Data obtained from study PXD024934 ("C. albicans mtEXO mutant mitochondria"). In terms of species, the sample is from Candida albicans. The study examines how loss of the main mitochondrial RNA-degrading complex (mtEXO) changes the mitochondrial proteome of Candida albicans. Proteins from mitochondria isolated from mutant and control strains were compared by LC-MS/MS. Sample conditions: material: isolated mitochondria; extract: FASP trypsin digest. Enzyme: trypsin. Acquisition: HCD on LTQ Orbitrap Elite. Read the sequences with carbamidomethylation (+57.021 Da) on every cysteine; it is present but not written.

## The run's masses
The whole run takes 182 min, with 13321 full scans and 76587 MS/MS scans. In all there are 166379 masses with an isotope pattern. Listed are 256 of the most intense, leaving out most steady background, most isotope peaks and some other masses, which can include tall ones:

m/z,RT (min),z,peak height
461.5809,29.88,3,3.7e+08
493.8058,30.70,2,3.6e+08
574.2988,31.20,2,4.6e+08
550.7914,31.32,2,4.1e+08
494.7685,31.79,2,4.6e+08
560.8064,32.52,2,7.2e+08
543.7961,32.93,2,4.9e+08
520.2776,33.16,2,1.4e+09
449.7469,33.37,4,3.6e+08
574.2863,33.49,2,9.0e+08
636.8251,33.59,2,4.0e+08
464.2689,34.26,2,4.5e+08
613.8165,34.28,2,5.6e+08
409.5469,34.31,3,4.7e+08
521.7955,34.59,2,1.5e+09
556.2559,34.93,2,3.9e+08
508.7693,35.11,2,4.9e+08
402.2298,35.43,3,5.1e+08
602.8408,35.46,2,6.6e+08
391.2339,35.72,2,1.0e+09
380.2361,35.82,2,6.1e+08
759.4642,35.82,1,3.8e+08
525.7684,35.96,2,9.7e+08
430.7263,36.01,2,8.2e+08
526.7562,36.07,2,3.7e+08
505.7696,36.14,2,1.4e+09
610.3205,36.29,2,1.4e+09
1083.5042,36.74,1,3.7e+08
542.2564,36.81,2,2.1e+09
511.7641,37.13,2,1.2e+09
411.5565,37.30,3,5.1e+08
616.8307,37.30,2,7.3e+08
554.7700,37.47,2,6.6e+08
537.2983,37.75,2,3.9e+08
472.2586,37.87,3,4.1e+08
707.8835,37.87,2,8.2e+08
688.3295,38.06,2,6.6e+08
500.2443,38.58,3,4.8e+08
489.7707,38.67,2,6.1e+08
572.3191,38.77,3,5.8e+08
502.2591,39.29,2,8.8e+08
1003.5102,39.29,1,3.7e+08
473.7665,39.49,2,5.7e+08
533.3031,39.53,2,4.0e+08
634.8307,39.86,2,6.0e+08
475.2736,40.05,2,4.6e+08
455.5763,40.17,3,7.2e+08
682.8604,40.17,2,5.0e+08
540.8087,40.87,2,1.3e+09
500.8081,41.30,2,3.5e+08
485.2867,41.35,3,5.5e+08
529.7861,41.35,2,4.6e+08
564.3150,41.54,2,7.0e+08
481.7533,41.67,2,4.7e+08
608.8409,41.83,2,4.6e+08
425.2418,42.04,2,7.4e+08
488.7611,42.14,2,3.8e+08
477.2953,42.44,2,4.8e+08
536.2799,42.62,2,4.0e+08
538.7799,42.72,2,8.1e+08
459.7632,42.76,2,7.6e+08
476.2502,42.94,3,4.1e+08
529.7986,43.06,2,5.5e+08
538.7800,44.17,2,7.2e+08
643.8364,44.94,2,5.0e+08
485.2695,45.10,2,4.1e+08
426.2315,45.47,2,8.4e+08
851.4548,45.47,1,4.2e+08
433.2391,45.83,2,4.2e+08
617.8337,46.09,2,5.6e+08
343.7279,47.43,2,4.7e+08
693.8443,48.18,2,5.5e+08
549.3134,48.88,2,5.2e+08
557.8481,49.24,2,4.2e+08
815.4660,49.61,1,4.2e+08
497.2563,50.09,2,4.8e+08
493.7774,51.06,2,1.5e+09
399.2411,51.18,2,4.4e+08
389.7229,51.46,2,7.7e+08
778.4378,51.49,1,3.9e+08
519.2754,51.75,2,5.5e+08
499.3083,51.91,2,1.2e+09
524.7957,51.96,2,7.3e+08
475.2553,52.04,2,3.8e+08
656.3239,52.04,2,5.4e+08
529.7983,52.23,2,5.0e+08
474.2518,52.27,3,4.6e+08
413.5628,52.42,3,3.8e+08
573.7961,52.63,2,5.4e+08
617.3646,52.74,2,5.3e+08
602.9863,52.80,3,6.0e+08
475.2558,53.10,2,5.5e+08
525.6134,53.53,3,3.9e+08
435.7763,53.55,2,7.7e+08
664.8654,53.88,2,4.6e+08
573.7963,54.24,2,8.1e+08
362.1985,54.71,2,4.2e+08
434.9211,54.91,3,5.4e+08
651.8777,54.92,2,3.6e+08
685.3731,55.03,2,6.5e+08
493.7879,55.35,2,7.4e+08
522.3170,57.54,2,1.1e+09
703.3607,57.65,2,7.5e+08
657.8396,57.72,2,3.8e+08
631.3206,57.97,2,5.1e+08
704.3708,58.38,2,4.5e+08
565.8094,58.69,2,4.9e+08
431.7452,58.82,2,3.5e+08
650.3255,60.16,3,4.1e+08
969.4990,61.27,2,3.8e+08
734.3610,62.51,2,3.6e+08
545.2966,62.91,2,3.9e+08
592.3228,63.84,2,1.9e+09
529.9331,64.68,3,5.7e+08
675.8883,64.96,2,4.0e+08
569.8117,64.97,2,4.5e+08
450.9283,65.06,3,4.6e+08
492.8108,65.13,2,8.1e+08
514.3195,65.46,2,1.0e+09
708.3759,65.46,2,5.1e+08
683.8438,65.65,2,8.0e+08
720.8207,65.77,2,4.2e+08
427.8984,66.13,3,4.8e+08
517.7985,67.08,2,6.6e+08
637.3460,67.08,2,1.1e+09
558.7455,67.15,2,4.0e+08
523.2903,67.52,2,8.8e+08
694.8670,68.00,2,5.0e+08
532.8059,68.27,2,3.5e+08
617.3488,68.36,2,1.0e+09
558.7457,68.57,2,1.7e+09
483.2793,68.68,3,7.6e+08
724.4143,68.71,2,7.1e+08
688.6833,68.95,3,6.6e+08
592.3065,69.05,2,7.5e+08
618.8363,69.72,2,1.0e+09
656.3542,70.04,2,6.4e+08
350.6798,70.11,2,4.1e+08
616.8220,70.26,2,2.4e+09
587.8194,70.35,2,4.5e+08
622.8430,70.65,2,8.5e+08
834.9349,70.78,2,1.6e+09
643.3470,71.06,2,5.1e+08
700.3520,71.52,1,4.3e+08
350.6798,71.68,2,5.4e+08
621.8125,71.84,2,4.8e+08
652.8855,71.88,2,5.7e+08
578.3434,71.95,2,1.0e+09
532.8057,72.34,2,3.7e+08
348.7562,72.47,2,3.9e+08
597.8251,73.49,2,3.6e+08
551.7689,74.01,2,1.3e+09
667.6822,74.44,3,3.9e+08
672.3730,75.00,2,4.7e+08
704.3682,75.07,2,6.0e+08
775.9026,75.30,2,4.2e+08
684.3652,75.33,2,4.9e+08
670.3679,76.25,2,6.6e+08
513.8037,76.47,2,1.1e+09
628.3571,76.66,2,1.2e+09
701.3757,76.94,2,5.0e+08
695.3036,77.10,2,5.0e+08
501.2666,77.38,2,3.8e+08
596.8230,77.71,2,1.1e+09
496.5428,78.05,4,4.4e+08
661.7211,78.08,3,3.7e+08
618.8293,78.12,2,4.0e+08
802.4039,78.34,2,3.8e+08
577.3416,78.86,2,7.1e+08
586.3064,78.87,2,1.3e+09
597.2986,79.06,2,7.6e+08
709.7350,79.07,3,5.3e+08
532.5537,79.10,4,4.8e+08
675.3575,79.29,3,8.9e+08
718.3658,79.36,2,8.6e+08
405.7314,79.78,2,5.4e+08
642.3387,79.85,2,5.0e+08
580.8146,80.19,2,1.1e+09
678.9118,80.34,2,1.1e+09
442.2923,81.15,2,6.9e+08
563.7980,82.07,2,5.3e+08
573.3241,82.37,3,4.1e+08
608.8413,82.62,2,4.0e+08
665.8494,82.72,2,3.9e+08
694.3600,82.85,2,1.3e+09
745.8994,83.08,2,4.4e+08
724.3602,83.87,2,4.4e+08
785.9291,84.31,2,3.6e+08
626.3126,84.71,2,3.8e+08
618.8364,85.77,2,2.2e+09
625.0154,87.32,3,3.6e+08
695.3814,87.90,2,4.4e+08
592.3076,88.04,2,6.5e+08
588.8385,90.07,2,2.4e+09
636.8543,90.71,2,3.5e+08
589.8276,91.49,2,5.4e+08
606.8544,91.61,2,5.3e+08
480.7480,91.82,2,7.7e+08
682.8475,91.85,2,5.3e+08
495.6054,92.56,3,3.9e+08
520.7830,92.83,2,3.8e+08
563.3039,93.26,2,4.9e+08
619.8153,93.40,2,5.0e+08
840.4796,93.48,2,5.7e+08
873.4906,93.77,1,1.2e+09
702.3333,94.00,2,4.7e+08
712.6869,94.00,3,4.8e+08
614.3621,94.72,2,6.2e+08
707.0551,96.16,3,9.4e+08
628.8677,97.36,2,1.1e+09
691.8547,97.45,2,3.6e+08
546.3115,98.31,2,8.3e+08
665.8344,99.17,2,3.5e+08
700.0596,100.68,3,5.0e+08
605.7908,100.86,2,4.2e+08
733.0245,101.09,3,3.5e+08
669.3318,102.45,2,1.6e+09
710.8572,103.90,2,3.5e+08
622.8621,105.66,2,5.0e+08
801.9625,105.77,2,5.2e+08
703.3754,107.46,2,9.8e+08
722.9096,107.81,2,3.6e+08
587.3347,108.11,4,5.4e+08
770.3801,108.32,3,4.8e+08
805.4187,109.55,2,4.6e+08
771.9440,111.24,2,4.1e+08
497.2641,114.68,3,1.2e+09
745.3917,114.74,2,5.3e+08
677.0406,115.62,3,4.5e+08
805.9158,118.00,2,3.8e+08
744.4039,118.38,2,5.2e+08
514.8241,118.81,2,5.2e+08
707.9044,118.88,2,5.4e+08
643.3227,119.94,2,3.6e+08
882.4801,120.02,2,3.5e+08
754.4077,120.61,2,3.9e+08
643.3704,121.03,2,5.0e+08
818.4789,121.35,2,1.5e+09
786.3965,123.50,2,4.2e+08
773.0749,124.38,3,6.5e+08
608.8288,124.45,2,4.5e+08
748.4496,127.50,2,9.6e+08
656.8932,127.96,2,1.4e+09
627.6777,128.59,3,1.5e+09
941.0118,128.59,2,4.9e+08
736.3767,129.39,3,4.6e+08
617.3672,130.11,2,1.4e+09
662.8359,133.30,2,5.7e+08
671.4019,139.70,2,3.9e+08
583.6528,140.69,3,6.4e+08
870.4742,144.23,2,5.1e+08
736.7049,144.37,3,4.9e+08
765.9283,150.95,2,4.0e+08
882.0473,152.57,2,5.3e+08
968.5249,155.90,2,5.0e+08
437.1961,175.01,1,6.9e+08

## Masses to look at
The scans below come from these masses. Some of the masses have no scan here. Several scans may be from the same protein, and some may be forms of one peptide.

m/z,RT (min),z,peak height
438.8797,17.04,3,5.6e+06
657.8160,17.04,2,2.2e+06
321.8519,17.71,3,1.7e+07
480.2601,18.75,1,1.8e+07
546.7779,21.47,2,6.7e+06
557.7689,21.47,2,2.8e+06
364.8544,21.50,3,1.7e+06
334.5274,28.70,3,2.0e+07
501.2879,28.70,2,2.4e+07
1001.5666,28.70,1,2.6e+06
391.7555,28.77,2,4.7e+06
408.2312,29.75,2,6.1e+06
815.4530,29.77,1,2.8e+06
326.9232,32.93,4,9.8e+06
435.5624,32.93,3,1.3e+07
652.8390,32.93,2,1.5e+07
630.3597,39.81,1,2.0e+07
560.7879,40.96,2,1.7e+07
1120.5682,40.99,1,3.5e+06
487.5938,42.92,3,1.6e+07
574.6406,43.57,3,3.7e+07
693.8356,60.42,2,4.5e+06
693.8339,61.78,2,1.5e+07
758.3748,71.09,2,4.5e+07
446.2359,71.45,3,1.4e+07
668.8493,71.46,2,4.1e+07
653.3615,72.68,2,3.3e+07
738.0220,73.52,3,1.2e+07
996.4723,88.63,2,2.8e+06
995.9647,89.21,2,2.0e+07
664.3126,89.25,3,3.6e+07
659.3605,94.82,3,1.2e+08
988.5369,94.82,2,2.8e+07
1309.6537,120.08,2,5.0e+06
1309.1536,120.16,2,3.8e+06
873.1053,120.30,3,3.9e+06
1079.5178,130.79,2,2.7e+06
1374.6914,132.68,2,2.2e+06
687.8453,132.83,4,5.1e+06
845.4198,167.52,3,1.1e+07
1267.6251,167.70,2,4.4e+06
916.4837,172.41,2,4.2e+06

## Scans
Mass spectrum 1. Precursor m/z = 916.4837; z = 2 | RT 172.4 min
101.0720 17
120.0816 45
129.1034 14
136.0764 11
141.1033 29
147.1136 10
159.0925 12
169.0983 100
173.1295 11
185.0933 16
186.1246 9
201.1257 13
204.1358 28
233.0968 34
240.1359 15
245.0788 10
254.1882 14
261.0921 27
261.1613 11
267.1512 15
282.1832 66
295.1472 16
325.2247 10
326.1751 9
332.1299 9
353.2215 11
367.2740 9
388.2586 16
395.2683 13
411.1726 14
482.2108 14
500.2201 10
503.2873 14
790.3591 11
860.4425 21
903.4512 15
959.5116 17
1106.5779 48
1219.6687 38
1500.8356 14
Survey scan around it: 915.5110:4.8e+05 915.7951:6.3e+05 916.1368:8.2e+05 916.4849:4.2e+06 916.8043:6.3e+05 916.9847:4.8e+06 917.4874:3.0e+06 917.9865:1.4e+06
Fragment annotation:
y1 +K 147.1136
y2 +G 204.1358
y4 +AI 388.2586
y5 +D 503.2873
y8 +DEI 860.4425
y9 +V 959.5116
y10 +F 1106.5779
y11 +I 1219.6687
y14 +PAI 1500.8356
b2 +EM 261.0921
b3 +A 332.1299
b5 +PA 500.2201
y1-H2O 129.1034
y2-H2O 186.1246
b4-H2O 411.1726
b5-H2O 482.2108
a2 233.0968
internal AP-CO 141.1033
internal AP 169.0983
internal APA 240.1359
internal DE 245.0788
internal IF 261.1613
internal PAI 282.1832
internal APAI 353.2215
internal PAII 395.2683
imm. F 120.0816
First choice: EMAPAIIFVDEIDAIGK
Match probability: 99%
From: AAA family ATPase (AFG3, Q5AJC2)

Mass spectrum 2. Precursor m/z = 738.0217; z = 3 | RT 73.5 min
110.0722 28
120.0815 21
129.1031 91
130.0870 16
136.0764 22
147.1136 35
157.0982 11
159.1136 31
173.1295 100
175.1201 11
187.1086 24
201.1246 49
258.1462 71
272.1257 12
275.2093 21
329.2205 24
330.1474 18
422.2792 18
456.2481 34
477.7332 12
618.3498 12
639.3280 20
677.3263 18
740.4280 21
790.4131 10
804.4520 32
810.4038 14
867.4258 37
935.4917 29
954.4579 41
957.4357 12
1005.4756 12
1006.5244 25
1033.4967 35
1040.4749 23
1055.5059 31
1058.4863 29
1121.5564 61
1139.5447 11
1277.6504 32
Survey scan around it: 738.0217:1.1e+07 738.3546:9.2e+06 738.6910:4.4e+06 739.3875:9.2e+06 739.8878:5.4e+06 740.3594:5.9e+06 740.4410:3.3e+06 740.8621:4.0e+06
Fragment annotation:
y1 +K 147.1136
y2 +K 275.2093
y3 +F 422.2792
y7 810.4038
y8 +G 867.4258
y9 +S 954.4579
y9^2+ 477.7332
y10 +T 1055.5059
b2 +VS 187.1086
b8 957.4357
b9 +T 1058.4863
y1-H2O 129.1031
y1-NH3 130.0870
b6-H2O 677.3263
b9-H2O 1040.4749
b10-H2O 1139.5447
a2 159.1136
imm. H 110.0722
imm. F 120.0815
First choice: VSEELHFDTVTSGASDDFKK
Match probability: 99%
From: AAA family ATPase (AFG3, Q5AJC2)

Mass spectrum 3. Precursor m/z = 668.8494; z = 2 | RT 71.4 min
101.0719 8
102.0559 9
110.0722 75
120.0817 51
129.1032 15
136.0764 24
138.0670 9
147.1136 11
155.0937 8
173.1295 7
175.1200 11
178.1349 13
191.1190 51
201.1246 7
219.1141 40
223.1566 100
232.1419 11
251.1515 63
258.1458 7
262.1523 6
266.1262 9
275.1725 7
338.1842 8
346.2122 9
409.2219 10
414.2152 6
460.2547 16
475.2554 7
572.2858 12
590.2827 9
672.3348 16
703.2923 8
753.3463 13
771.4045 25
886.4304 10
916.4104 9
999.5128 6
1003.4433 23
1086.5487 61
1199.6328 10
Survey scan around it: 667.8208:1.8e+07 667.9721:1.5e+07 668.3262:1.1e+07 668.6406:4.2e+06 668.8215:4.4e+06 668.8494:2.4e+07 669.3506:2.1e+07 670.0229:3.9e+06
Fragment annotation:
y1 +R 175.1200
y2 +G 232.1419
y4 +VE 460.2547
y6 +PD 672.3348
y7 +V 771.4045
y8 +D 886.4304
y9 +I 999.5128
y10 +S 1086.5487
y11 +I 1199.6328
b2 +HI 251.1515
b3 +S 338.1842
a2 223.1566
internal IS-CO 173.1295
internal IS 201.1246
imm. E 102.0559
imm. H 110.0722
First choice: HISIDVPDVEGR
Match probability: 99%
From: AAA family ATPase (AFG3, Q5AJC2)
Looks chimeric with: AFISYYDEAQK, charge 2, m/z 667.82; its peaks: y1 147.1136, b2 219.1141, y2 275.1725, y3 346.2122, y4 475.2554, y5 590.2827, y6 753.3463, y7 916.4104, y8 1003.4433

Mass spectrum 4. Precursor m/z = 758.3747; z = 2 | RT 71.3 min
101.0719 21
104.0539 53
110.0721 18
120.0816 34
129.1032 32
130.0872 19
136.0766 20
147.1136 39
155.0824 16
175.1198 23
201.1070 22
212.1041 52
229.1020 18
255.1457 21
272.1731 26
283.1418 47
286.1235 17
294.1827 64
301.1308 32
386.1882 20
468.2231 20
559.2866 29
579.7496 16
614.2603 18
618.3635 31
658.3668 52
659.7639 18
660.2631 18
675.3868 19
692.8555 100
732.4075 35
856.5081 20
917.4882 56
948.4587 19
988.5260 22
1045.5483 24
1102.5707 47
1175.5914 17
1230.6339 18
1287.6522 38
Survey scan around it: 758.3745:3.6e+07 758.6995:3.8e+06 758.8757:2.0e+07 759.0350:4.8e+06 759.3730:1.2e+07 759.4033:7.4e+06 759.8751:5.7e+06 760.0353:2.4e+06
Fragment annotation:
y1 +K 147.1136
y2 +F 294.1827
y6 618.3635
y7 +G 675.3868
y8 +G 732.4075
y11 +GGA 917.4882
y12 +A 988.5260
y13 +G 1045.5483
y14 +G 1102.5707
y16 +GA 1230.6339
y17 +G 1287.6522
y18^2+ +P 692.8555
b2 +MP 229.1020
b3 +G 286.1235
y1-H2O 129.1032
y1-NH3 130.0872
a2 201.1070
internal PG 155.0824
internal PGG 212.1041
internal PGGA 283.1418
imm. M 104.0539
imm. F 120.0816
First choice: MPGGAGGAGGAGGPGGIFK
Match probability: 99%
From: AAA family ATPase (AFG3, Q5AJC2)

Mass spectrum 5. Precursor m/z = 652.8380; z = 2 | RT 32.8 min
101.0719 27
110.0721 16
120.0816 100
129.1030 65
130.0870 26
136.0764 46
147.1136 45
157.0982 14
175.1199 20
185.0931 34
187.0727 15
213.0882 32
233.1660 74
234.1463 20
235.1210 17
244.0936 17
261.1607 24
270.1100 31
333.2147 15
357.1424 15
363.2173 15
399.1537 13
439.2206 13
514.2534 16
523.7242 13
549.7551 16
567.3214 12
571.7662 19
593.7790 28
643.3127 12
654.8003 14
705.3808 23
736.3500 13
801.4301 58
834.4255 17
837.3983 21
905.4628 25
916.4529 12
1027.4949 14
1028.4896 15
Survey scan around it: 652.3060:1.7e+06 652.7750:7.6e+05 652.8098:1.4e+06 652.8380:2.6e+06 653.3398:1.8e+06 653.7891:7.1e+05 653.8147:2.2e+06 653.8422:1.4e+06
Fragment annotation:
y1 +K 147.1136
y3 +YE 439.2206
y4 +K 567.3214
y6 +PH 801.4301
y7 +D 916.4529
b2 +FL 261.1607
y1-H2O 129.1030
y1-NH3 130.0870
y8-NH3 1027.4949
y8-NH3^2+ 514.2534
a2 233.1660
internal DP-CO 185.0931
internal DP 213.0882
internal PH 235.1210
internal QD 244.0936
internal PHK 363.2173
imm. Q 101.0719
imm. H 110.0721
imm. F 120.0816
imm. Y 136.0764
y8-NH3 iso1 1028.4896
First choice: FLQDPHKYEK
Match probability: 99%
From: AAA family ATPase (AFG3, Q5AJC2)

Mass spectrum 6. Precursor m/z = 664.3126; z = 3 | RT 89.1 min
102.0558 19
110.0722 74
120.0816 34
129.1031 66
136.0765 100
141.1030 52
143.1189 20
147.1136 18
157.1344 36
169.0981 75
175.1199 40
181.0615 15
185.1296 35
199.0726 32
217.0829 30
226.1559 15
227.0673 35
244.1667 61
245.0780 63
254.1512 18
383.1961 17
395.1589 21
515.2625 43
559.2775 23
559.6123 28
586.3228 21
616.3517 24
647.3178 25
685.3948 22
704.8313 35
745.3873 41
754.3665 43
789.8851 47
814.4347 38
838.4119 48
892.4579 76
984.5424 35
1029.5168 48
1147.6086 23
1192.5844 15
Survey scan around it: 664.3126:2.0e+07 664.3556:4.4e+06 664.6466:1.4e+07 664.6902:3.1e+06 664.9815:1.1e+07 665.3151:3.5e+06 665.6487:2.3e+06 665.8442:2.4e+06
Fragment annotation:
y1 +R 175.1199
y6 745.3873
y7 +F 892.4579
y8 +H 1029.5168
y8^2+ 515.2625
y9 +Y 1192.5844
y10^2+ +T 647.3178
y11^2+ +D 704.8313
y12^2+ +V 754.3665
y13^2+ +A 789.8851
y14^2+ +P 838.4119
y14^3+ 559.2775
b2 +ED 245.0780
b2-H2O 227.0673
b4-H2O 395.1589
a1 102.0558
a2 217.0829
internal AP-CO 141.1030
internal AI-CO 157.1344
internal AP 169.0981
internal AI 185.1296
internal PAVD 383.1961
imm. H 110.0722
imm. F 120.0816
imm. Y 136.0765
y14^3+ iso1 559.6123
First choice: EDAPAVDTYHFEQAIER
Match probability: 99%
From: AAA family ATPase (AFG3, Q5AJC2)

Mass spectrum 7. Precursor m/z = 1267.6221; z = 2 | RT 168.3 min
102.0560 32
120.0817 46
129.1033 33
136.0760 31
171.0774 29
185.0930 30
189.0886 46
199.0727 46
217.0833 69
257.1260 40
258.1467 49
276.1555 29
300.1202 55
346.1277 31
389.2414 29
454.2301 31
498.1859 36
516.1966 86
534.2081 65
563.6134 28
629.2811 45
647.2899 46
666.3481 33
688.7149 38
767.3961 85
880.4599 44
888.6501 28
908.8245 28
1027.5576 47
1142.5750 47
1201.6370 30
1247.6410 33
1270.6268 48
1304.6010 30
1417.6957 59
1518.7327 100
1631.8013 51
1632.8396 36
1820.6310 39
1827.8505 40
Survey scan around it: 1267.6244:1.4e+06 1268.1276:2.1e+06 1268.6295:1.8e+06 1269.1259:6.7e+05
Fragment annotation:
y2 +EK 276.1555
y3 +I 389.2414
y5 +NY 666.3481
y6 +T 767.3961
y7 +I 880.4599
y8 +F 1027.5576
y9 +D 1142.5750
y10 +Q 1270.6268
y11 +F 1417.6957
y12 +T 1518.7327
y13 +L 1631.8013
b2 +TS 189.0886
b5 +ESE 534.2081
b6 +I 647.2899
y1-H2O 129.1033
y2-H2O 258.1467
b2-H2O 171.0774
b3-H2O 300.1202
b5-H2O 516.1966
b6-H2O 629.2811
internal SE-H2O 199.0727
internal SE 217.0833
internal QQ 257.1260
internal ESE 346.1277
imm. E 102.0560
imm. F 120.0817
imm. Y 136.0760
First choice: TSESEIQQLTFQDFITNYIEK
Match probability: 99%
From: AAA family ATPase (AFG3, Q5AJC2)

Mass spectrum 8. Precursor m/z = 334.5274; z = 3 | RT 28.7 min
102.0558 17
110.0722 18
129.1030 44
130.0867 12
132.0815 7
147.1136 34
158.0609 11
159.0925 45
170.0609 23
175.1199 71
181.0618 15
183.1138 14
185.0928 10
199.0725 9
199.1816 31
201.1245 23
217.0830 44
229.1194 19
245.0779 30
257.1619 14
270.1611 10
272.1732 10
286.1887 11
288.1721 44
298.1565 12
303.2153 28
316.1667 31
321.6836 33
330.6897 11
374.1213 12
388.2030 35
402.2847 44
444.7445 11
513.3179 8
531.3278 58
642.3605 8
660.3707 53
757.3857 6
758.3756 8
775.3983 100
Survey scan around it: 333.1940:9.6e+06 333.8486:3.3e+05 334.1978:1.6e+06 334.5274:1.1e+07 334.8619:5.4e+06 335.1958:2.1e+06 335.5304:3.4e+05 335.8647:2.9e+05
Fragment annotation:
y1 +R 175.1199
y2 +K 303.2153
y3 +V 402.2847
y4 +E 531.3278
y5 +E 660.3707
y5^2+ 330.6897
y6 +D 775.3983
y6^2+ 388.2030
y7^2+ +I 444.7445
y2-NH3 286.1887
y4-H2O 513.3179
y4-H2O^2+ 257.1619
y5-H2O 642.3605
y5-H2O^2+ 321.6836
y6-H2O 757.3857
y6-NH3 758.3756
a2 199.1816
internal ID-CO 201.1245
internal DE-CO 217.0830
internal ID 229.1194
internal DE 245.0779
internal DEE 374.1213
imm. E 102.0558
First choice: IIDEEVKR
Match probability: 99%
From: AAA family ATPase (AFG3, Q5AJC2)

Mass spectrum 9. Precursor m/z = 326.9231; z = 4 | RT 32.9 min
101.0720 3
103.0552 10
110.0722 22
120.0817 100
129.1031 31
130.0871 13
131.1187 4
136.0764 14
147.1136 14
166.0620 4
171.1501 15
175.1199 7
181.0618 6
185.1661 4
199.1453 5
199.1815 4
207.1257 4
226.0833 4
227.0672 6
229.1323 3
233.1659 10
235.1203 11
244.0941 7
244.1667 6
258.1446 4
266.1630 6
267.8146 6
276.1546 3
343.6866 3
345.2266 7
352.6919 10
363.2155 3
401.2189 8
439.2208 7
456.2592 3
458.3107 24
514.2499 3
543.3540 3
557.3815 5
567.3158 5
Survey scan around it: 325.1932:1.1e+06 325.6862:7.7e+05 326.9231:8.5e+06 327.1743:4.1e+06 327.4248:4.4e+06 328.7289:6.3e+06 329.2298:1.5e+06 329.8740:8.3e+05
Same neutral mass as scan 5, in a different charge state and at about the same time. Shared peaks include scan 5's y1, y3 and y4.
Fragment annotation:
y1 +K 147.1136
y2 +E 276.1546
y3 +Y 439.2208
y4 +K 567.3158
y5^2+ +H 352.6919
y6^2+ +P 401.2189
y6^3+ 267.8146
y1-H2O 129.1031
y1-NH3 130.0871
y2-H2O 258.1446
y5-H2O^2+ 343.6866
y8-NH3^2+ 514.2499
a2 233.1659
internal PH-CO 207.1257
internal PH 235.1203
internal QD 244.0941
internal HK 266.1630
internal PHK 363.2155
imm. Q 101.0720
imm. H 110.0722
imm. F 120.0817
imm. Y 136.0764
First choice: FLQDPHKYEK
Match probability: 99%
From: AAA family ATPase (AFG3, Q5AJC2)

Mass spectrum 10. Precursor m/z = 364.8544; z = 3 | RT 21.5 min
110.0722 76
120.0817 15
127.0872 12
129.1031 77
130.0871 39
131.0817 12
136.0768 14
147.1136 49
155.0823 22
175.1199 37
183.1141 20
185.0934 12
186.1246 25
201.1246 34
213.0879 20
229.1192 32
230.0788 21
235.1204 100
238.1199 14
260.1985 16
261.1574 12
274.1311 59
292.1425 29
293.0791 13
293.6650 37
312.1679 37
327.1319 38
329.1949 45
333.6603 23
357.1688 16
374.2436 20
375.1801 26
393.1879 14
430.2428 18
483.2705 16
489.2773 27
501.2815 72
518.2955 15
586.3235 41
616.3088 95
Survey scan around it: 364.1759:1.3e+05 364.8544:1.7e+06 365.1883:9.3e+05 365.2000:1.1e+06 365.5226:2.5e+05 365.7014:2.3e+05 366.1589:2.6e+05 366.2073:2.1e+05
Fragment annotation:
y1 +K 147.1136
y2 +L 260.1985
y3 +N 374.2436
y5 +PD 586.3235
y5^2+ 293.6650
b2 +HP 235.1204
b3 +G 292.1425
b4 +T 393.1879
y1-H2O 129.1031
y1-NH3 130.0871
b3-H2O 274.1311
b4-H2O 375.1801
internal NPD 327.1319
imm. H 110.0722
First choice: HPGTNPDNLK
Match probability: 99%
From: AAA family ATPase (AFG3, Q5AJC2)
Looks chimeric with: IDATPGR, charge 2, m/z 365.20; its peaks: y1 175.1199, b2 229.1192, y3 329.1949, y4 430.2428, y5 501.2815, y6 616.3088

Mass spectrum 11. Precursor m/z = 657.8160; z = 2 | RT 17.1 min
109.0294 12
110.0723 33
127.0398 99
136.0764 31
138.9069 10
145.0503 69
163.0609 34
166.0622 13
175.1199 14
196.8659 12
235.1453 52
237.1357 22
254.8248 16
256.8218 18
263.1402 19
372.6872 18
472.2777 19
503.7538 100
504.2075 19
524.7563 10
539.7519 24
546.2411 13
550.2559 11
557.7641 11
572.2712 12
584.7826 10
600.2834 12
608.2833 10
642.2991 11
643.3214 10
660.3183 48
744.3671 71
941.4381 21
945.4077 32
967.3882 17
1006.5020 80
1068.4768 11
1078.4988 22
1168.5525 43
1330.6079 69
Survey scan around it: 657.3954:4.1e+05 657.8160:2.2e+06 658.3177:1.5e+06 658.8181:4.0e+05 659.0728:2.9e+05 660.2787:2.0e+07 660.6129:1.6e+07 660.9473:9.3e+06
Fragment annotation:
y1 +R 175.1199
y8 941.4381
y9 +H 1078.4988
y9^2+ 539.7519
y10^2+ +H 608.2833
b2 +VH 237.1357
imm. H 110.0723
imm. Y 136.0764
First choice: VHHNYSETTAR
Match probability: 90%
From: AAA family ATPase (AFG3, Q5AJC2)

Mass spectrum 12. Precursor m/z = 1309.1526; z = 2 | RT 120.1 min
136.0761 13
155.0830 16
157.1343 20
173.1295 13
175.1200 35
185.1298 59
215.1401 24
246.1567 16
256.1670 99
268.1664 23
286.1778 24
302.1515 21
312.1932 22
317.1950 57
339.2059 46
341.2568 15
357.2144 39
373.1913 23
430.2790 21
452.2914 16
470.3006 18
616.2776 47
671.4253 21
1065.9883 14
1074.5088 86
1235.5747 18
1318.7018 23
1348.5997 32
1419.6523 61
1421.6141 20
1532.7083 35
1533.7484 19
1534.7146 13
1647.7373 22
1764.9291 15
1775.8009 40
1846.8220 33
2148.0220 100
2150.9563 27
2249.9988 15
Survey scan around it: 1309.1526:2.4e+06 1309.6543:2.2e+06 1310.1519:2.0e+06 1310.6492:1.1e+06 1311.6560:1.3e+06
Fragment annotation:
y1 +R 175.1200
y2 +A 246.1567
y3 +A 317.1950
y4 +I 430.2790
y7 +GAL 671.4253
y12 1348.5997
y13 +A 1419.6523
y17 1775.8009
y21 2148.0220
y21^2+ 1074.5088
b2 +LA 185.1298
b3 +A 256.1670
b5 +LT 470.3006
y21-NH3^2+ 1065.9883
b5-H2O 452.2914
a2 157.1343
internal PG 155.0830
internal LT 215.1401
internal ALT-H2O 268.1664
internal ALT 286.1778
internal PGF 302.1515
internal LTP 312.1932
internal AALT 357.2144
internal PGFA 373.1913
First choice: LAALTPGFAGADIANCCNEGALIAAR
Match probability: 90%
Other possibilities: LAATLPGFAGADIANCCNEGALIAAR (confidence 5%)
These differ by one swap of neighbours.
From: AAA family ATPase (AFG3, Q5AJC2)

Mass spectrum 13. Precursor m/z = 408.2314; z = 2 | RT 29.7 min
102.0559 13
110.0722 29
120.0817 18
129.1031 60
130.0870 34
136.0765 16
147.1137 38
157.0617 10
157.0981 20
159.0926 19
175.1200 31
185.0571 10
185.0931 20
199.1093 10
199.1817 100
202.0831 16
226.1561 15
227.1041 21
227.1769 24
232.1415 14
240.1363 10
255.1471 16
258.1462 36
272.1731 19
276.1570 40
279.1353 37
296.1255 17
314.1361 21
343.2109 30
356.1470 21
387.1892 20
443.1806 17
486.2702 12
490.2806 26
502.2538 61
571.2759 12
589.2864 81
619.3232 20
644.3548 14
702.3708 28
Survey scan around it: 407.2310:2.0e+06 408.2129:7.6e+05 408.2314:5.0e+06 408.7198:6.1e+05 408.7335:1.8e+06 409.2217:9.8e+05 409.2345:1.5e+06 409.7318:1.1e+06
Fragment annotation:
y1 +K 147.1137
y2 +E 276.1570
y4 +PE 502.2538
y5 +S 589.2864
y6 +L 702.3708
b2 +IL 227.1769
y1-H2O 129.1031
y1-NH3 130.0870
y2-H2O 258.1462
y3-H2O 387.1892
y5-H2O 571.2759
a2 199.1817
internal SP-CO 157.0981
internal SP 185.0931
internal PE-CO 199.1093
internal PE 227.1041
internal SPE-H2O 296.1255
internal SPE 314.1361
internal PEE 356.1470
internal SPEE 443.1806
imm. E 102.0559
First choice: ILSPEEK
Match probability: 99%
From: AAA family ATPase (AFG3, Q5AJC2)

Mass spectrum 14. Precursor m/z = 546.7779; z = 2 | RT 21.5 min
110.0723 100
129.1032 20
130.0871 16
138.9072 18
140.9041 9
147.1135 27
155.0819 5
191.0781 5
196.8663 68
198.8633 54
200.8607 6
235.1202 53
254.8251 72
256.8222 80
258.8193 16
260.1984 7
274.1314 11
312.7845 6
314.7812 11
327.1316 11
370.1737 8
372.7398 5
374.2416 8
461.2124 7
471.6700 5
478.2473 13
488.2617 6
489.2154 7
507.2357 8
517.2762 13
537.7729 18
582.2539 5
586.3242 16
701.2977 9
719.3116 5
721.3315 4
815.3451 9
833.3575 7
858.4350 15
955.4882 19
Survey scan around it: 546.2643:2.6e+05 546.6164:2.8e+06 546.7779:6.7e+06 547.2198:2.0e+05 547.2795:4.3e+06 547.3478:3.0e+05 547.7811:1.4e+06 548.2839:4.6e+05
Same neutral mass as scan 10, at another charge and at about the same time. The peaks in common include scan 10's b2, y1, y2, y3 and y5.
Fragment annotation:
y1 +K 147.1135
y2 +L 260.1984
y3 +N 374.2416
y5 +PD 586.3242
y8 +GTN 858.4350
y9 +P 955.4882
y9^2+ 478.2473
b2 +HP 235.1202
b5 +GTN 507.2357
b7 +PD 719.3116
b8 +N 833.3575
y1-H2O 129.1032
y1-NH3 130.0871
b3-H2O 274.1314
b7-H2O 701.2977
b8-H2O 815.3451
precursor-H2O^2+ 537.7729
internal PG 155.0819
internal NPD 327.1316
internal PGTN 370.1737
internal PGTNPD 582.2539
imm. H 110.0723
First choice: HPGTNPDNLK
Match probability: 99%
From: AAA family ATPase (AFG3, Q5AJC2)

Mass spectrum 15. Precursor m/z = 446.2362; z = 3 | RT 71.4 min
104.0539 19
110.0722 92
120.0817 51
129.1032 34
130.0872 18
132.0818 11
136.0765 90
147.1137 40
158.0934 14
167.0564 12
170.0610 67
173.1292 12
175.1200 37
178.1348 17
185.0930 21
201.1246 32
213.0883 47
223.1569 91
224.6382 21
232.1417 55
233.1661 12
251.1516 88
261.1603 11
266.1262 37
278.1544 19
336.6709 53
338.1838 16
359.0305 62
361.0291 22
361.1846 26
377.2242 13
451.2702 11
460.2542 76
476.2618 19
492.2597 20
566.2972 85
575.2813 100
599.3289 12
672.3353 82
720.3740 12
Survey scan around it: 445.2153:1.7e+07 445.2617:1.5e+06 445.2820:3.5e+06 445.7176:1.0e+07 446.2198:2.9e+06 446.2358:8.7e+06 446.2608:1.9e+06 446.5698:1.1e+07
Same neutral mass as scan 3, at another charge and at about the same time. Shared peaks include that scan's b2, b3, y1, y2, y4 and y6.
Fragment annotation:
y1 +R 175.1200
y2 +G 232.1417
y3 +E 361.1846
y4 +V 460.2542
y5 +D 575.2813
y6 +P 672.3353
y6^2+ 336.6709
b2 +HI 251.1516
b3 +S 338.1838
b4 +I 451.2702
b5 +D 566.2972
y1-NH3 158.0934
a2 223.1569
internal IS-CO 173.1292
internal PD-CO 185.0930
internal IS 201.1246
internal PD 213.0883
imm. H 110.0722
First choice: HISIDVPDVEGR
Match probability: 99%
From: AAA family ATPase (AFG3, Q5AJC2)

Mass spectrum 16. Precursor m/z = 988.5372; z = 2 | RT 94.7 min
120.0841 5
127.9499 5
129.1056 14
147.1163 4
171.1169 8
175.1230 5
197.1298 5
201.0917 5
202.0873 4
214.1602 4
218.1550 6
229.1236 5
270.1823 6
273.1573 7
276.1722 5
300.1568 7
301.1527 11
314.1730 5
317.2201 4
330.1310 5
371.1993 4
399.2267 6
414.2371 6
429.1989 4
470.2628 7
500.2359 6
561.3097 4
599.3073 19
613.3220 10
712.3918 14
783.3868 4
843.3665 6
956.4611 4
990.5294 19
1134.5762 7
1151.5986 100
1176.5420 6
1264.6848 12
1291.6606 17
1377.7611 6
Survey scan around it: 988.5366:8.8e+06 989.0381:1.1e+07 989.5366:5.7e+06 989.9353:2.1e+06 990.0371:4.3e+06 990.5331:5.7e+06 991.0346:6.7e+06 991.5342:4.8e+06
Fragment annotation:
y11 1151.5986
y12 +I 1264.6848
y13 +L 1377.7611
b3 +AVV 270.1823
b4 +E 399.2267
b5 +A 470.2628
b6 +E 599.3073
b7 +L 712.3918
y11-NH3 1134.5762
internal VEA 300.1568
internal VSN 301.1527
internal AEL 314.1730
internal EAE 330.1310
internal VSNI 414.2371
internal VEAE 429.1989
First choice: AVVEAELIPGAVSNISHNR
Match probability: 90%
From: AAA family ATPase (AFG3, Q5AJC2)

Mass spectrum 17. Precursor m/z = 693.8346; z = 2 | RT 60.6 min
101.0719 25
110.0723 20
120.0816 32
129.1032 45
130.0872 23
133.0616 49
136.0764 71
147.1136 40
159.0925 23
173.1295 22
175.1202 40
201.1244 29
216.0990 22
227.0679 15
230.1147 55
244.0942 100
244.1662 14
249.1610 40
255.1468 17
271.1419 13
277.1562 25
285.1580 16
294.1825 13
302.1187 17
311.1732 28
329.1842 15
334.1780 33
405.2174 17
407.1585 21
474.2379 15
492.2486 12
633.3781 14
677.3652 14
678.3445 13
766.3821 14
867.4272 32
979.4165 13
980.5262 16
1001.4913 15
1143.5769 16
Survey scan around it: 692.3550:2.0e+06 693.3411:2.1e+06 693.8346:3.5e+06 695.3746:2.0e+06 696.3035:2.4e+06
Fragment annotation:
y1 +K 147.1136
y2 +F 294.1825
y6 766.3821
y7 +T 867.4272
y9 +YL 1143.5769
b2 +DQ 244.0942
b3 +Y 407.1585
y1-H2O 129.1032
y1-NH3 130.0872
y2-NH3 277.1562
y3-NH3 405.2174
b2-NH3 227.0679
a2 216.0990
imm. Q 101.0719
imm. F 120.0816
imm. Y 136.0764
First choice: DQYLTSQEQFK
Match probability: 99%
From: AAA family ATPase (AFG3, Q5AJC2)

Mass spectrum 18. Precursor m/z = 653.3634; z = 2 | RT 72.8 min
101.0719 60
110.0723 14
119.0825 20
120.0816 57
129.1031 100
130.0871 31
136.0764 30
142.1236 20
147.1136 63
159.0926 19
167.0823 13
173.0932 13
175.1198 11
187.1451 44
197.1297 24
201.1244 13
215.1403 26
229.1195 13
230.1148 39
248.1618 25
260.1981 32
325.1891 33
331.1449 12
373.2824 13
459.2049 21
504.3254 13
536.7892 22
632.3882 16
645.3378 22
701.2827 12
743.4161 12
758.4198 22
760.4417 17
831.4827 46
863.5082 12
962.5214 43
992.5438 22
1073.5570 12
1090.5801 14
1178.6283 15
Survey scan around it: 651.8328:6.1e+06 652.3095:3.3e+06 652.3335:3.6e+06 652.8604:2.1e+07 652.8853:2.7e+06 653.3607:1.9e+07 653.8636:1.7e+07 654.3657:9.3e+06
Fragment annotation:
y1 +K 147.1136
y2 +L 260.1981
y3 +I 373.2824
y4 +M 504.3254
y5 +Q 632.3882
y6 +Q 760.4417
y7 +A 831.4827
y8 +M 962.5214
y9 +Q 1090.5801
b2 +IT 215.1403
y1-H2O 129.1031
y1-NH3 130.0871
y6-NH3 743.4161
y9-NH3 1073.5570
b2-H2O 197.1297
b3-H2O 325.1891
a2 187.1451
internal TQ 230.1148
internal QMA 331.1449
internal QMAQ 459.2049
imm. Q 101.0719
First choice: ITQMAQQMILK at M+1
Match probability: 99%
From: AAA family ATPase (AFG3, Q5AJC2)

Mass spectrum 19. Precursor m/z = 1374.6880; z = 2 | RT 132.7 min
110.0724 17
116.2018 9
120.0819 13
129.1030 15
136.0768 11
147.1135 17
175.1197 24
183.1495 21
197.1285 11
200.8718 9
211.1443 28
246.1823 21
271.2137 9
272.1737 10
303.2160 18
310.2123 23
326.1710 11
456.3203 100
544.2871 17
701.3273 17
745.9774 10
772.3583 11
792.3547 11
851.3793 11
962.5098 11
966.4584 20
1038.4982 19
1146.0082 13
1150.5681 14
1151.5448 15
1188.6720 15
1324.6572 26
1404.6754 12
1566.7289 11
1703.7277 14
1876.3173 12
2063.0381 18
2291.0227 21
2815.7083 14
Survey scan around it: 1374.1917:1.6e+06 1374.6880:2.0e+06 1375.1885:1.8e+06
Fragment annotation:
y1 +K 147.1135
y2 +V 246.1823
y4 +PL 456.3203
b6 701.3273
b7 +A 772.3583
b11 1150.5681
b20 2291.0227
y1-H2O 129.1030
internal PL-CO 183.1495
internal PL 211.1443
internal PLV 310.2123
internal DPL 326.1710
imm. H 110.0724
imm. F 120.0819
imm. Y 136.0768
First choice: TVAYHEAGHAICGWFLQYADPLVK at M+2
Match probability: 90%
From: AAA family ATPase (AFG3, Q5AJC2)

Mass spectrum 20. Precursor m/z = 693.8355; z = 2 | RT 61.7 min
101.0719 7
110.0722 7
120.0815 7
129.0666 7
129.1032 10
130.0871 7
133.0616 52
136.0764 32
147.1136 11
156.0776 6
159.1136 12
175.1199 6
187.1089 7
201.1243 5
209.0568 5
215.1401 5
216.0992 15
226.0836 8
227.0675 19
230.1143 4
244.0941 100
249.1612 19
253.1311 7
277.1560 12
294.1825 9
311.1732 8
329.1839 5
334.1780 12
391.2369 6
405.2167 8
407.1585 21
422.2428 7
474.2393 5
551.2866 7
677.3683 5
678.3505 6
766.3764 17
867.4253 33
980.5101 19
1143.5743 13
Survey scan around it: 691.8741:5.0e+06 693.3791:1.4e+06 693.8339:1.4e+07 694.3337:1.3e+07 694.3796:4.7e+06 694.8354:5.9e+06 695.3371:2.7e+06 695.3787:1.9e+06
Same precursor as scan 17. Shared peaks include that scan's b2, b3, y1, y2, y6, y7 and y9.
Fragment annotation:
y1 +K 147.1136
y2 +F 294.1825
y3 +Q 422.2428
y4 +E 551.2866
y6 +SQ 766.3764
y7 +T 867.4253
y8 +L 980.5101
y9 +Y 1143.5743
b2 +DQ 244.0941
b3 +Y 407.1585
y1-H2O 129.1032
y1-NH3 130.0871
y2-NH3 277.1560
y3-NH3 405.2167
b2-H2O 226.0836
b2-NH3 227.0675
a2 216.0992
internal LT 215.1401
imm. Q 101.0719
imm. F 120.0815
imm. Y 136.0764
First choice: DQYLTSQEQFK
Match probability: 99%
From: AAA family ATPase (AFG3, Q5AJC2)

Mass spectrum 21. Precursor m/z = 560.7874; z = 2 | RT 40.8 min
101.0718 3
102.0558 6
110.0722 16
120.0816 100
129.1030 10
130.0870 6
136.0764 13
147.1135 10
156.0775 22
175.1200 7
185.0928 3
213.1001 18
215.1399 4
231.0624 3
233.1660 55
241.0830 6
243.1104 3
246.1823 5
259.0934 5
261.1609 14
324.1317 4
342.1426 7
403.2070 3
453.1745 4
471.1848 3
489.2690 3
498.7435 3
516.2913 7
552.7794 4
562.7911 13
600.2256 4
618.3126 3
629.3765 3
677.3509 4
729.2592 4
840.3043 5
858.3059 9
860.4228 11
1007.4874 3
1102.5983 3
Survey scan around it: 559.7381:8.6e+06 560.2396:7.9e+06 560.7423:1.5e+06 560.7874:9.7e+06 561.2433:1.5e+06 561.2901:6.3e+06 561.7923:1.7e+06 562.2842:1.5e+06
Fragment annotation:
y1 +K 147.1135
y2 +V 246.1823
y4 +NE 489.2690
y5 +E 618.3126
y7 +NQ 860.4228
y8 +F 1007.4874
b2 +LF 261.1609
y1-H2O 129.1030
y1-NH3 130.0870
a2 233.1660
internal NQ 243.1104
imm. Q 101.0718
imm. E 102.0558
imm. F 120.0816
First choice: LFNQENEVK
Match probability: 99%
From: AAA family ATPase (AFG3, Q5AJC2)

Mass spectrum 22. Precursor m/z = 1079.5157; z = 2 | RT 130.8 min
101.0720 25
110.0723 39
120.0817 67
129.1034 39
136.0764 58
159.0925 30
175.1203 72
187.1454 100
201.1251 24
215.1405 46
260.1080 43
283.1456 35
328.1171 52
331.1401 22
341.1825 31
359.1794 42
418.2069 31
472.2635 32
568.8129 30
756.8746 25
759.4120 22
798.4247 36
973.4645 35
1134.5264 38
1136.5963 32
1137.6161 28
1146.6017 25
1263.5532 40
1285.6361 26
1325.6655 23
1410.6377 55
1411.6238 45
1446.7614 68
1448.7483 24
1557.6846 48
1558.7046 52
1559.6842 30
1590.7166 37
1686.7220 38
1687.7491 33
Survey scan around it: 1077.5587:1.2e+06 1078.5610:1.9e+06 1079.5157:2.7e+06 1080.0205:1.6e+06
Fragment annotation:
y1 +R 175.1203
y3 +QD 418.2069
y6 +NKV 759.4120
y9 +DEM 1134.5264
y10 +E 1263.5532
y11 +F 1410.6377
y12 +F 1557.6846
b2 +TI 215.1405
b4-H2O 341.1825
a2 187.1454
imm. Q 101.0720
imm. F 120.0817
First choice: TIGSLEFFEDEMNKVQDR
Match probability: 99%
From: AAA family ATPase (AFG3, Q5AJC2)

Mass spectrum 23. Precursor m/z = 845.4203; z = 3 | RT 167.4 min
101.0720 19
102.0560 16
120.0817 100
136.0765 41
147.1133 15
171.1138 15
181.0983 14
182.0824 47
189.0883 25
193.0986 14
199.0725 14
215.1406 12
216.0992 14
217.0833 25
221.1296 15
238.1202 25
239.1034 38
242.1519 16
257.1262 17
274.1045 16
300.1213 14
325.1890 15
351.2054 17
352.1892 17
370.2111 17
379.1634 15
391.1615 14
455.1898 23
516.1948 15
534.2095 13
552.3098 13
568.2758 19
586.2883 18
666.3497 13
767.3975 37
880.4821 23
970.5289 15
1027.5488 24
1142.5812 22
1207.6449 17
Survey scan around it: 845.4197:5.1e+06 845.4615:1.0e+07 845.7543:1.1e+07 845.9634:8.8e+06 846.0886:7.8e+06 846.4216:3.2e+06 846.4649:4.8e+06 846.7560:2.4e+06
Same neutral mass as scan 7, in a different charge state. The peaks in common include that scan's b2, b5, y5, y6, y8 and y9.
Fragment annotation:
y1 +K 147.1133
y4 +YIE 552.3098
y5 +N 666.3497
y6 +T 767.3975
y7 +I 880.4821
y8 +F 1027.5488
y9 +D 1142.5812
b2 +TS 189.0883
b5 +ESE 534.2095
b3-H2O 300.1213
b5-H2O 516.1948
internal SE-H2O 199.0725
internal LT 215.1406
internal TN 216.0992
internal SE 217.0833
internal IQ 242.1519
internal QQ 257.1262
internal IQQ 370.2111
internal TNY 379.1634
internal FQD 391.1615
imm. Q 101.0720
imm. E 102.0560
imm. F 120.0817
imm. Y 136.0765
First choice: TSESEIQQLTFQDFITNYIEK
Match probability: 90%
From: AAA family ATPase (AFG3, Q5AJC2)

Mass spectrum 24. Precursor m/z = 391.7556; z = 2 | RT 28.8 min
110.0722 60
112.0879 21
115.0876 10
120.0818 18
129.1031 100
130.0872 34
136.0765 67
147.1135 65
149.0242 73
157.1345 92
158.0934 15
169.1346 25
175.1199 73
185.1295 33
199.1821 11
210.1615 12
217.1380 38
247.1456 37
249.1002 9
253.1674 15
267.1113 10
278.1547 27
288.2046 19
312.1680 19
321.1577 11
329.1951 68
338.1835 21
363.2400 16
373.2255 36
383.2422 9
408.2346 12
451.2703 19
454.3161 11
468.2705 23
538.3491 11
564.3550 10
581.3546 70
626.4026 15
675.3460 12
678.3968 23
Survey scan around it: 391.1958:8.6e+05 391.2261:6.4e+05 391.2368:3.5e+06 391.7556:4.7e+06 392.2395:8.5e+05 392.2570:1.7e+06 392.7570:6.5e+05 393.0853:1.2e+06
Fragment annotation:
y1 +R 175.1199
y3 +PG 329.1951
b2 +AL 185.1295
b4 +LR 454.3161
y1-NH3 158.0934
y3-NH3 312.1680
y4-NH3 468.2705
y5-NH3 581.3546
a2 157.1345
precursor-NH3^2+ 383.2422
imm. R-NH3 112.0879
First choice: ALLRPGR
Match probability: 75%
Other possibilities: ALIRPGR (confidence 15%)
The I/L forms fit the peaks equally well.
From: AAA family ATPase (AFG3, Q5AJC2)

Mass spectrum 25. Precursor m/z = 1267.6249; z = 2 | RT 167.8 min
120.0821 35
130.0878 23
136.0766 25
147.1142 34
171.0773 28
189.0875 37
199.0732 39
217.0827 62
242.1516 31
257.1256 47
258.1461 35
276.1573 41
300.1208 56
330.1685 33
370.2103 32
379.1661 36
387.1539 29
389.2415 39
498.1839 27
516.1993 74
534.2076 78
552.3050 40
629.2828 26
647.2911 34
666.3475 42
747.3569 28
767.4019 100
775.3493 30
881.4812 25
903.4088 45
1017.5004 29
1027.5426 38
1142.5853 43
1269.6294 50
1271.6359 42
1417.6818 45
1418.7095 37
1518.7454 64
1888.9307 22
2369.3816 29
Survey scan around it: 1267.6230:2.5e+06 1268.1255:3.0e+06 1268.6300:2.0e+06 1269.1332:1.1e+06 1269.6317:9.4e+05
The same neutral mass as scan 23, in a different charge state and at about the same time. Shared peaks include that scan's b2, b5, y1, y4, y5, y6, y8 and y9.
Fragment annotation:
y1 +K 147.1142
y2 +E 276.1573
y3 +I 389.2415
y4 +Y 552.3050
y5 +N 666.3475
y6 +T 767.4019
y8 +FI 1027.5426
y9 +D 1142.5853
y12 +TFQ 1518.7454
b2 +TS 189.0875
b5 +ESE 534.2076
b6 +I 647.2911
b7 +Q 775.3493
b8 +Q 903.4088
y1-NH3 130.0878
y2-H2O 258.1461
b2-H2O 171.0773
b3-H2O 300.1208
b4-H2O 387.1539
b5-H2O 516.1993
b6-H2O 629.2828
a7 747.3569
internal SE-H2O 199.0732
internal SE 217.0827
internal IQ 242.1516
internal QQ 257.1256
internal SEI 330.1685
internal IQQ 370.2103
imm. F 120.0821
imm. Y 136.0766
First choice: TSESEIQQLTFQDFITNYIEK
Match probability: 99%
From: AAA family ATPase (AFG3, Q5AJC2)

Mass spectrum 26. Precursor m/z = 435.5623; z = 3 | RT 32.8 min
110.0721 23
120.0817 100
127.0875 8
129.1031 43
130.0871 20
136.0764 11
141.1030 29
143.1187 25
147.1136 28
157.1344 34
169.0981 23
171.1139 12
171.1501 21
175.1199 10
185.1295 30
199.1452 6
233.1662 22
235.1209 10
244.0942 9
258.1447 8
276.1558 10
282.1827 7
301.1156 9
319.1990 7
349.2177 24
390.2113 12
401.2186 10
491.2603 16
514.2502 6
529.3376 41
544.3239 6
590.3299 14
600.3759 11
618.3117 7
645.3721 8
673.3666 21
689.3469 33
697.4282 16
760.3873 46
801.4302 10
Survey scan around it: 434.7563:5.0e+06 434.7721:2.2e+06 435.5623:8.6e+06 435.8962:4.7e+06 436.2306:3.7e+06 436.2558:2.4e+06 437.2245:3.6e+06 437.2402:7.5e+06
Same neutral mass as scan 9, at another charge and at about the same time. The peaks in common include scan 9's y1, y2 and y6^2+.
Fragment annotation:
y1 +K 147.1136
y2 +E 276.1558
y6 801.4302
y6^2+ 401.2186
y1-H2O 129.1031
y1-NH3 130.0871
y2-H2O 258.1447
y8-NH3^2+ 514.2502
a2 233.1662
imm. H 110.0721
imm. F 120.0817
imm. Y 136.0764
First choice: FLQDPHKYEK
Match probability: 90%
From: AAA family ATPase (AFG3, Q5AJC2)

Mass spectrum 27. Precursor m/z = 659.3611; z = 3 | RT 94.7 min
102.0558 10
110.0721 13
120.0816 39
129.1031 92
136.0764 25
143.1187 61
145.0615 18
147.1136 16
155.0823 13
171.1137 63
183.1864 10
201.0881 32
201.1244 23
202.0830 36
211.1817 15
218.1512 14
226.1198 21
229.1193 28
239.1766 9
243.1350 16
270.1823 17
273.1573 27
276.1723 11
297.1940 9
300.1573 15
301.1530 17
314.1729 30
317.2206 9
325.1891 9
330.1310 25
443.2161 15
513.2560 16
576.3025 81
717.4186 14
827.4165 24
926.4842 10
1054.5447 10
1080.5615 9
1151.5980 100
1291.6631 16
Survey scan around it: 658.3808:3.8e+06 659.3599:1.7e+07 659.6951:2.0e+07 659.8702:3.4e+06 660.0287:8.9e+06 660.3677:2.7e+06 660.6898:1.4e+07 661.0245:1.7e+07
Fragment annotation:
y4 513.2560
y7 +SNI 827.4165
y8 +V 926.4842
y10 +GA 1054.5447
y11 +P 1151.5980
y11^2+ 576.3025
b2 +AV 171.1137
b3 +V 270.1823
a2 143.1187
internal PGA 226.1198
internal VEA 300.1573
internal VSN 301.1530
internal AEL 314.1729
internal PGAV 325.1891
internal EAE 330.1310
internal EAEL 443.2161
imm. E 102.0558
imm. H 110.0721
First choice: AVVEAELIPGAVSNISHNR
Match probability: 90%
From: AAA family ATPase (AFG3, Q5AJC2)

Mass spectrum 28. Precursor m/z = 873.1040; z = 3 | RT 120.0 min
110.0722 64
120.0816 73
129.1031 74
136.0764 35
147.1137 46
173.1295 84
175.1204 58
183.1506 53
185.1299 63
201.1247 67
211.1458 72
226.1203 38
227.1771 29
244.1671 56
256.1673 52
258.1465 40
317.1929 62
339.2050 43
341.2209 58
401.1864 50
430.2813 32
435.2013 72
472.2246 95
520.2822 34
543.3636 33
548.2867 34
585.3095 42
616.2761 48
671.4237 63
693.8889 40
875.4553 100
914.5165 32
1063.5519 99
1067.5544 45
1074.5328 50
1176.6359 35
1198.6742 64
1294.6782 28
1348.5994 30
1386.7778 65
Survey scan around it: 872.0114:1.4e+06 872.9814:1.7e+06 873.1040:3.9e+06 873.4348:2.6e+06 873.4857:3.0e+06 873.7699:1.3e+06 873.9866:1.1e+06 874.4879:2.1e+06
The same neutral mass as scan 12, at another charge and at about the same time. The peaks in common include scan 12's b2, b3, y1, y3, y4, y7 and y12.
Fragment annotation:
y1 +R 175.1204
y3 +AA 317.1929
y4 +I 430.2813
y5 +L 543.3636
y7 +GA 671.4237
y9 +NE 914.5165
y10 +C 1074.5328
y12 +NC 1348.5994
b2 +LA 185.1299
b3 +A 256.1673
b13 1198.6742
b12-H2O 1067.5544
imm. F 120.0816
First choice: LAALTPGFAGADIANCCNEGALIAAR
Match probability: 90%
From: AAA family ATPase (AFG3, Q5AJC2)
Looks chimeric with: SIGTPLIGGPFTLQDTK, charge 2, m/z 872.98; its peaks: y1 147.1137, b2 201.1247, b3 258.1465, y10 1063.5519, y11 1176.6359, y13 1386.7778

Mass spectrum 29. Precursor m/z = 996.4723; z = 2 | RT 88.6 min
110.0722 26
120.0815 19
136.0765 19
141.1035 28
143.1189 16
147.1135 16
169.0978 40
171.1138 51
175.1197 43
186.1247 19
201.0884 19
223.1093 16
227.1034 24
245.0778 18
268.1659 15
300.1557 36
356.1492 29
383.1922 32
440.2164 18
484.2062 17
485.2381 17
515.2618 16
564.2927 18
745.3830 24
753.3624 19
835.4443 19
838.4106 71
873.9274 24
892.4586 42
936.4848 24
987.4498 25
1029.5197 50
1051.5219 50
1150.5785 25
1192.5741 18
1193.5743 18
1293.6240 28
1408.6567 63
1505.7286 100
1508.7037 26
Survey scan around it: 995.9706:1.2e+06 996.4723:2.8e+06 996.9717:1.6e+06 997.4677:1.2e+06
Fragment annotation:
y1 +R 175.1197
y6 745.3830
y7 +F 892.4586
y8 +H 1029.5197
y8^2+ 515.2618
y9 +Y 1192.5741
y10 +T 1293.6240
y11 +D 1408.6567
y14^2+ +PAV 838.4106
y15^2+ +A 873.9274
b2 +ED 245.0778
b5 +APA 484.2062
precursor-NH3^2+ 987.4498
internal AP-CO 141.1035
internal AV-CO 143.1189
internal AP 169.0978
internal AV 171.1138
internal PAV 268.1659
internal PAVD 383.1922
imm. H 110.0722
imm. F 120.0815
imm. Y 136.0765
y9 iso1 1193.5743
First choice: EDAPAVDTYHFEQAIER at M+1
Match probability: 99%
From: AAA family ATPase (AFG3, Q5AJC2)

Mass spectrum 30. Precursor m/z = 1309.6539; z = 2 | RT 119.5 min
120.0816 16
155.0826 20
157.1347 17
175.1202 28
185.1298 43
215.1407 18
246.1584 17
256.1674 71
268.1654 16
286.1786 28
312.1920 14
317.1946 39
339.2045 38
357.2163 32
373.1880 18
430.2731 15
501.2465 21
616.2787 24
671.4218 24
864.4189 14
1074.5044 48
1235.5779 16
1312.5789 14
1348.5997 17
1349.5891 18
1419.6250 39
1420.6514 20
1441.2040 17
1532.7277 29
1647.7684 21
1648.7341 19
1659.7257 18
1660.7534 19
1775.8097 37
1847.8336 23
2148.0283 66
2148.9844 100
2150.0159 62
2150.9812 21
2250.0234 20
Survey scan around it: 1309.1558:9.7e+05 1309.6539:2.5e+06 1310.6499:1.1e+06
Fragment annotation:
y1 +R 175.1202
y2 +A 246.1584
y3 +A 317.1946
y4 +I 430.2731
y7 +GAL 671.4218
y12 1348.5997
y13 +A 1419.6250
y14 +I 1532.7277
y15 +D 1647.7684
y17 +GA 1775.8097
y21 2148.0283
y21^2+ 1074.5044
b2 +LA 185.1298
b3 +A 256.1674
a2 157.1347
internal PG 155.0826
internal LT 215.1407
internal ALT-H2O 268.1654
internal ALT 286.1786
internal LTP 312.1920
internal AALT 357.2163
internal PGFA 373.1880
internal PGFAGA 501.2465
imm. F 120.0816
First choice: LAALTPGFAGADIANCCNEGALIAAR at M+1
Match probability: 90%
Other possibilities: LAATLPGFAGADIANCCNEGALIAAR at M+1 (confidence 5%)
These differ by one swap of neighbours.
From: AAA family ATPase (AFG3, Q5AJC2)

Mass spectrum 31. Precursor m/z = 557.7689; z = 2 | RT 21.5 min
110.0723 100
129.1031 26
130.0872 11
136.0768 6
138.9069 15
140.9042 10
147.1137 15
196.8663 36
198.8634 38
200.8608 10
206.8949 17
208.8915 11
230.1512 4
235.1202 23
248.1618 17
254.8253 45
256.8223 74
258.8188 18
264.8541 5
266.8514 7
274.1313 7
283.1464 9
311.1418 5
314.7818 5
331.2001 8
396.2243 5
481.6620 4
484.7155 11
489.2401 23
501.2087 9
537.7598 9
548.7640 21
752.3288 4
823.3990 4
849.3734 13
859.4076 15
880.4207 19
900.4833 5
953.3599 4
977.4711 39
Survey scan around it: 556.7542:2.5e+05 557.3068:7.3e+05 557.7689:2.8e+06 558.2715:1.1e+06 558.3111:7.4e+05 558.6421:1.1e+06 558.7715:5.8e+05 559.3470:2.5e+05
Fragment annotation:
y1 +K 147.1137
y7 823.3990
y8 +G 880.4207
y9 +P 977.4711
y9^2+ 489.2401
b2 +HP 235.1202
b9^2+ 484.7155
y1-H2O 129.1031
y1-NH3 130.0872
b3-H2O 274.1313
precursor-H2O^2+ 548.7640
imm. H 110.0723
First choice: HPGTNPDNLK plus a sodium ion in place of a proton (+21.982 Da), site not determined
Match probability: 40%
Other possibilities: anything else (confidence 60%)
From: AAA family ATPase (AFG3, Q5AJC2), if the peptide is right

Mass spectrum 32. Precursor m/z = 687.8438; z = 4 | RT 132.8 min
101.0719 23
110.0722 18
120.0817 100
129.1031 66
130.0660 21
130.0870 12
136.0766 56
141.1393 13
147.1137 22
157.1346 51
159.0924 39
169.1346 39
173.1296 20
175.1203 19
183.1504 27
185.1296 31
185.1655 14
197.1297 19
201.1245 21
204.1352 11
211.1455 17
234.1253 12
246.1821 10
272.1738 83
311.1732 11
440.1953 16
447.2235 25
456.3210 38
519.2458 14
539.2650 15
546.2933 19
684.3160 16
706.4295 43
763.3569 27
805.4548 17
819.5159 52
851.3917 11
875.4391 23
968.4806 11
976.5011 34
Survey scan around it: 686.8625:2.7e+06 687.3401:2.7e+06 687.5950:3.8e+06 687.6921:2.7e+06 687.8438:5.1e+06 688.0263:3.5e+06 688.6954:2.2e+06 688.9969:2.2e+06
Fragment annotation:
y1 +K 147.1137
y2 +V 246.1821
y4 +PL 456.3210
y7 +YAD 805.4548
b2 +TV 201.1245
b10^2+ 519.2458
b13^2+ +ICG 684.3160
y1-H2O 129.1031
y1-NH3 130.0870
a2 173.1296
imm. Q 101.0719
imm. H 110.0722
imm. F 120.0817
imm. Y 136.0766
imm. W 159.0924
First choice: TVAYHEAGHAICGWFLQYADPLVK at M+2
Match probability: 75%
Other possibilities: TVAYHEAGHAICGWFLQ[+0.9840]YADPLVK at M+1 (confidence 15%)
Deamidation and a 13C precursor both add about 1 Da.
From: AAA family ATPase (AFG3, Q5AJC2)

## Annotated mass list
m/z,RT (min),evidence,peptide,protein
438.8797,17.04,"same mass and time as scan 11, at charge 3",VHHNYSETTAR,AFG3
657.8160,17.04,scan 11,VHHNYSETTAR,AFG3
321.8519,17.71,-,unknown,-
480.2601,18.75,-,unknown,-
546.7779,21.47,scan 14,HPGTNPDNLK,AFG3
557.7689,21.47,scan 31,"HPGTNPDNLK and a sodium ion in place of a proton (+21.982 Da), position not fixed by the fragments (only a guess)","AFG3, if the peptide is right"
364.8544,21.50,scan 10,HPGTNPDNLK,AFG3
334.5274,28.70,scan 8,IIDEEVKR,AFG3
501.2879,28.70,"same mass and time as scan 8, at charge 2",IIDEEVKR,AFG3
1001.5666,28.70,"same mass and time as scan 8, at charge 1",IIDEEVKR,AFG3
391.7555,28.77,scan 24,ALLRPGR (I or L uncertain),AFG3
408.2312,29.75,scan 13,ILSPEEK,AFG3
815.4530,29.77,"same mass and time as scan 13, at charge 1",ILSPEEK,AFG3
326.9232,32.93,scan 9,FLQDPHKYEK,AFG3
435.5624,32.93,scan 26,FLQDPHKYEK,AFG3
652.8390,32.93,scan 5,FLQDPHKYEK,AFG3
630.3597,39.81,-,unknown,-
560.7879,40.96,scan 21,LFNQENEVK,AFG3
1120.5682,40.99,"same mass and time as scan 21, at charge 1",LFNQENEVK,AFG3
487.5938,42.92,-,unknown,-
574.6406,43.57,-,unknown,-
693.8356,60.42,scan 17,DQYLTSQEQFK,AFG3
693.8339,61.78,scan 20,DQYLTSQEQFK,AFG3
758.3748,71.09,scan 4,MPGGAGGAGGAGGPGGIFK,AFG3
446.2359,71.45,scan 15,HISIDVPDVEGR,AFG3
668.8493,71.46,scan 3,HISIDVPDVEGR,AFG3
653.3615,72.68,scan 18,ITQMAQQMILK at M+1,AFG3
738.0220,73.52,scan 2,VSEELHFDTVTSGASDDFKK,AFG3
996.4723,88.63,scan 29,EDAPAVDTYHFEQAIER at M+1,AFG3
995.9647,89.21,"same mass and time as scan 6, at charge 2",EDAPAVDTYHFEQAIER,AFG3
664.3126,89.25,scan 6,EDAPAVDTYHFEQAIER,AFG3
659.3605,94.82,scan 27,AVVEAELIPGAVSNISHNR,AFG3
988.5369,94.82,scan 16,AVVEAELIPGAVSNISHNR,AFG3
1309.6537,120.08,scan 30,LAALTPGFAGADIANCCNEGALIAAR at M+1,AFG3
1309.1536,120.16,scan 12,LAALTPGFAGADIANCCNEGALIAAR,AFG3
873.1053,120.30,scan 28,LAALTPGFAGADIANCCNEGALIAAR,AFG3
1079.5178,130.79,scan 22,TIGSLEFFEDEMNKVQDR,AFG3
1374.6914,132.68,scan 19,TVAYHEAGHAICGWFLQYADPLVK at M+2,AFG3
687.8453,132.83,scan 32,TVAYHEAGHAICGWFLQYADPLVK at M+2 (uncertain),AFG3
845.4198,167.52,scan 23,TSESEIQQLTFQDFITNYIEK,AFG3
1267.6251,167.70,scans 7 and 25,TSESEIQQLTFQDFITNYIEK,AFG3
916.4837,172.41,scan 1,EMAPAIIFVDEIDAIGK,AFG3

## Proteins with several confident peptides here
- Scans 1, 2, 3, 4, 5, 6, 7, 8, 9, 10, 11, 12, 13, 14, 15, 16, 17, 18, 19, 20, 21, 22, 23, 24, 25, 26, 27, 28, 29, 30 and 32: 19 peptides of AAA family ATPase (AFG3, Q5AJC2). These scans cover residues 91-100, 129-149, 161-179, 188-205, 249-267, 275-283, 305-314, 377-393, 441-447, 451-462, 508-550, 561-567, 569-592, 612-622, 633-663 and 687-705 of its 795 residues. Scan 31 may belong here too.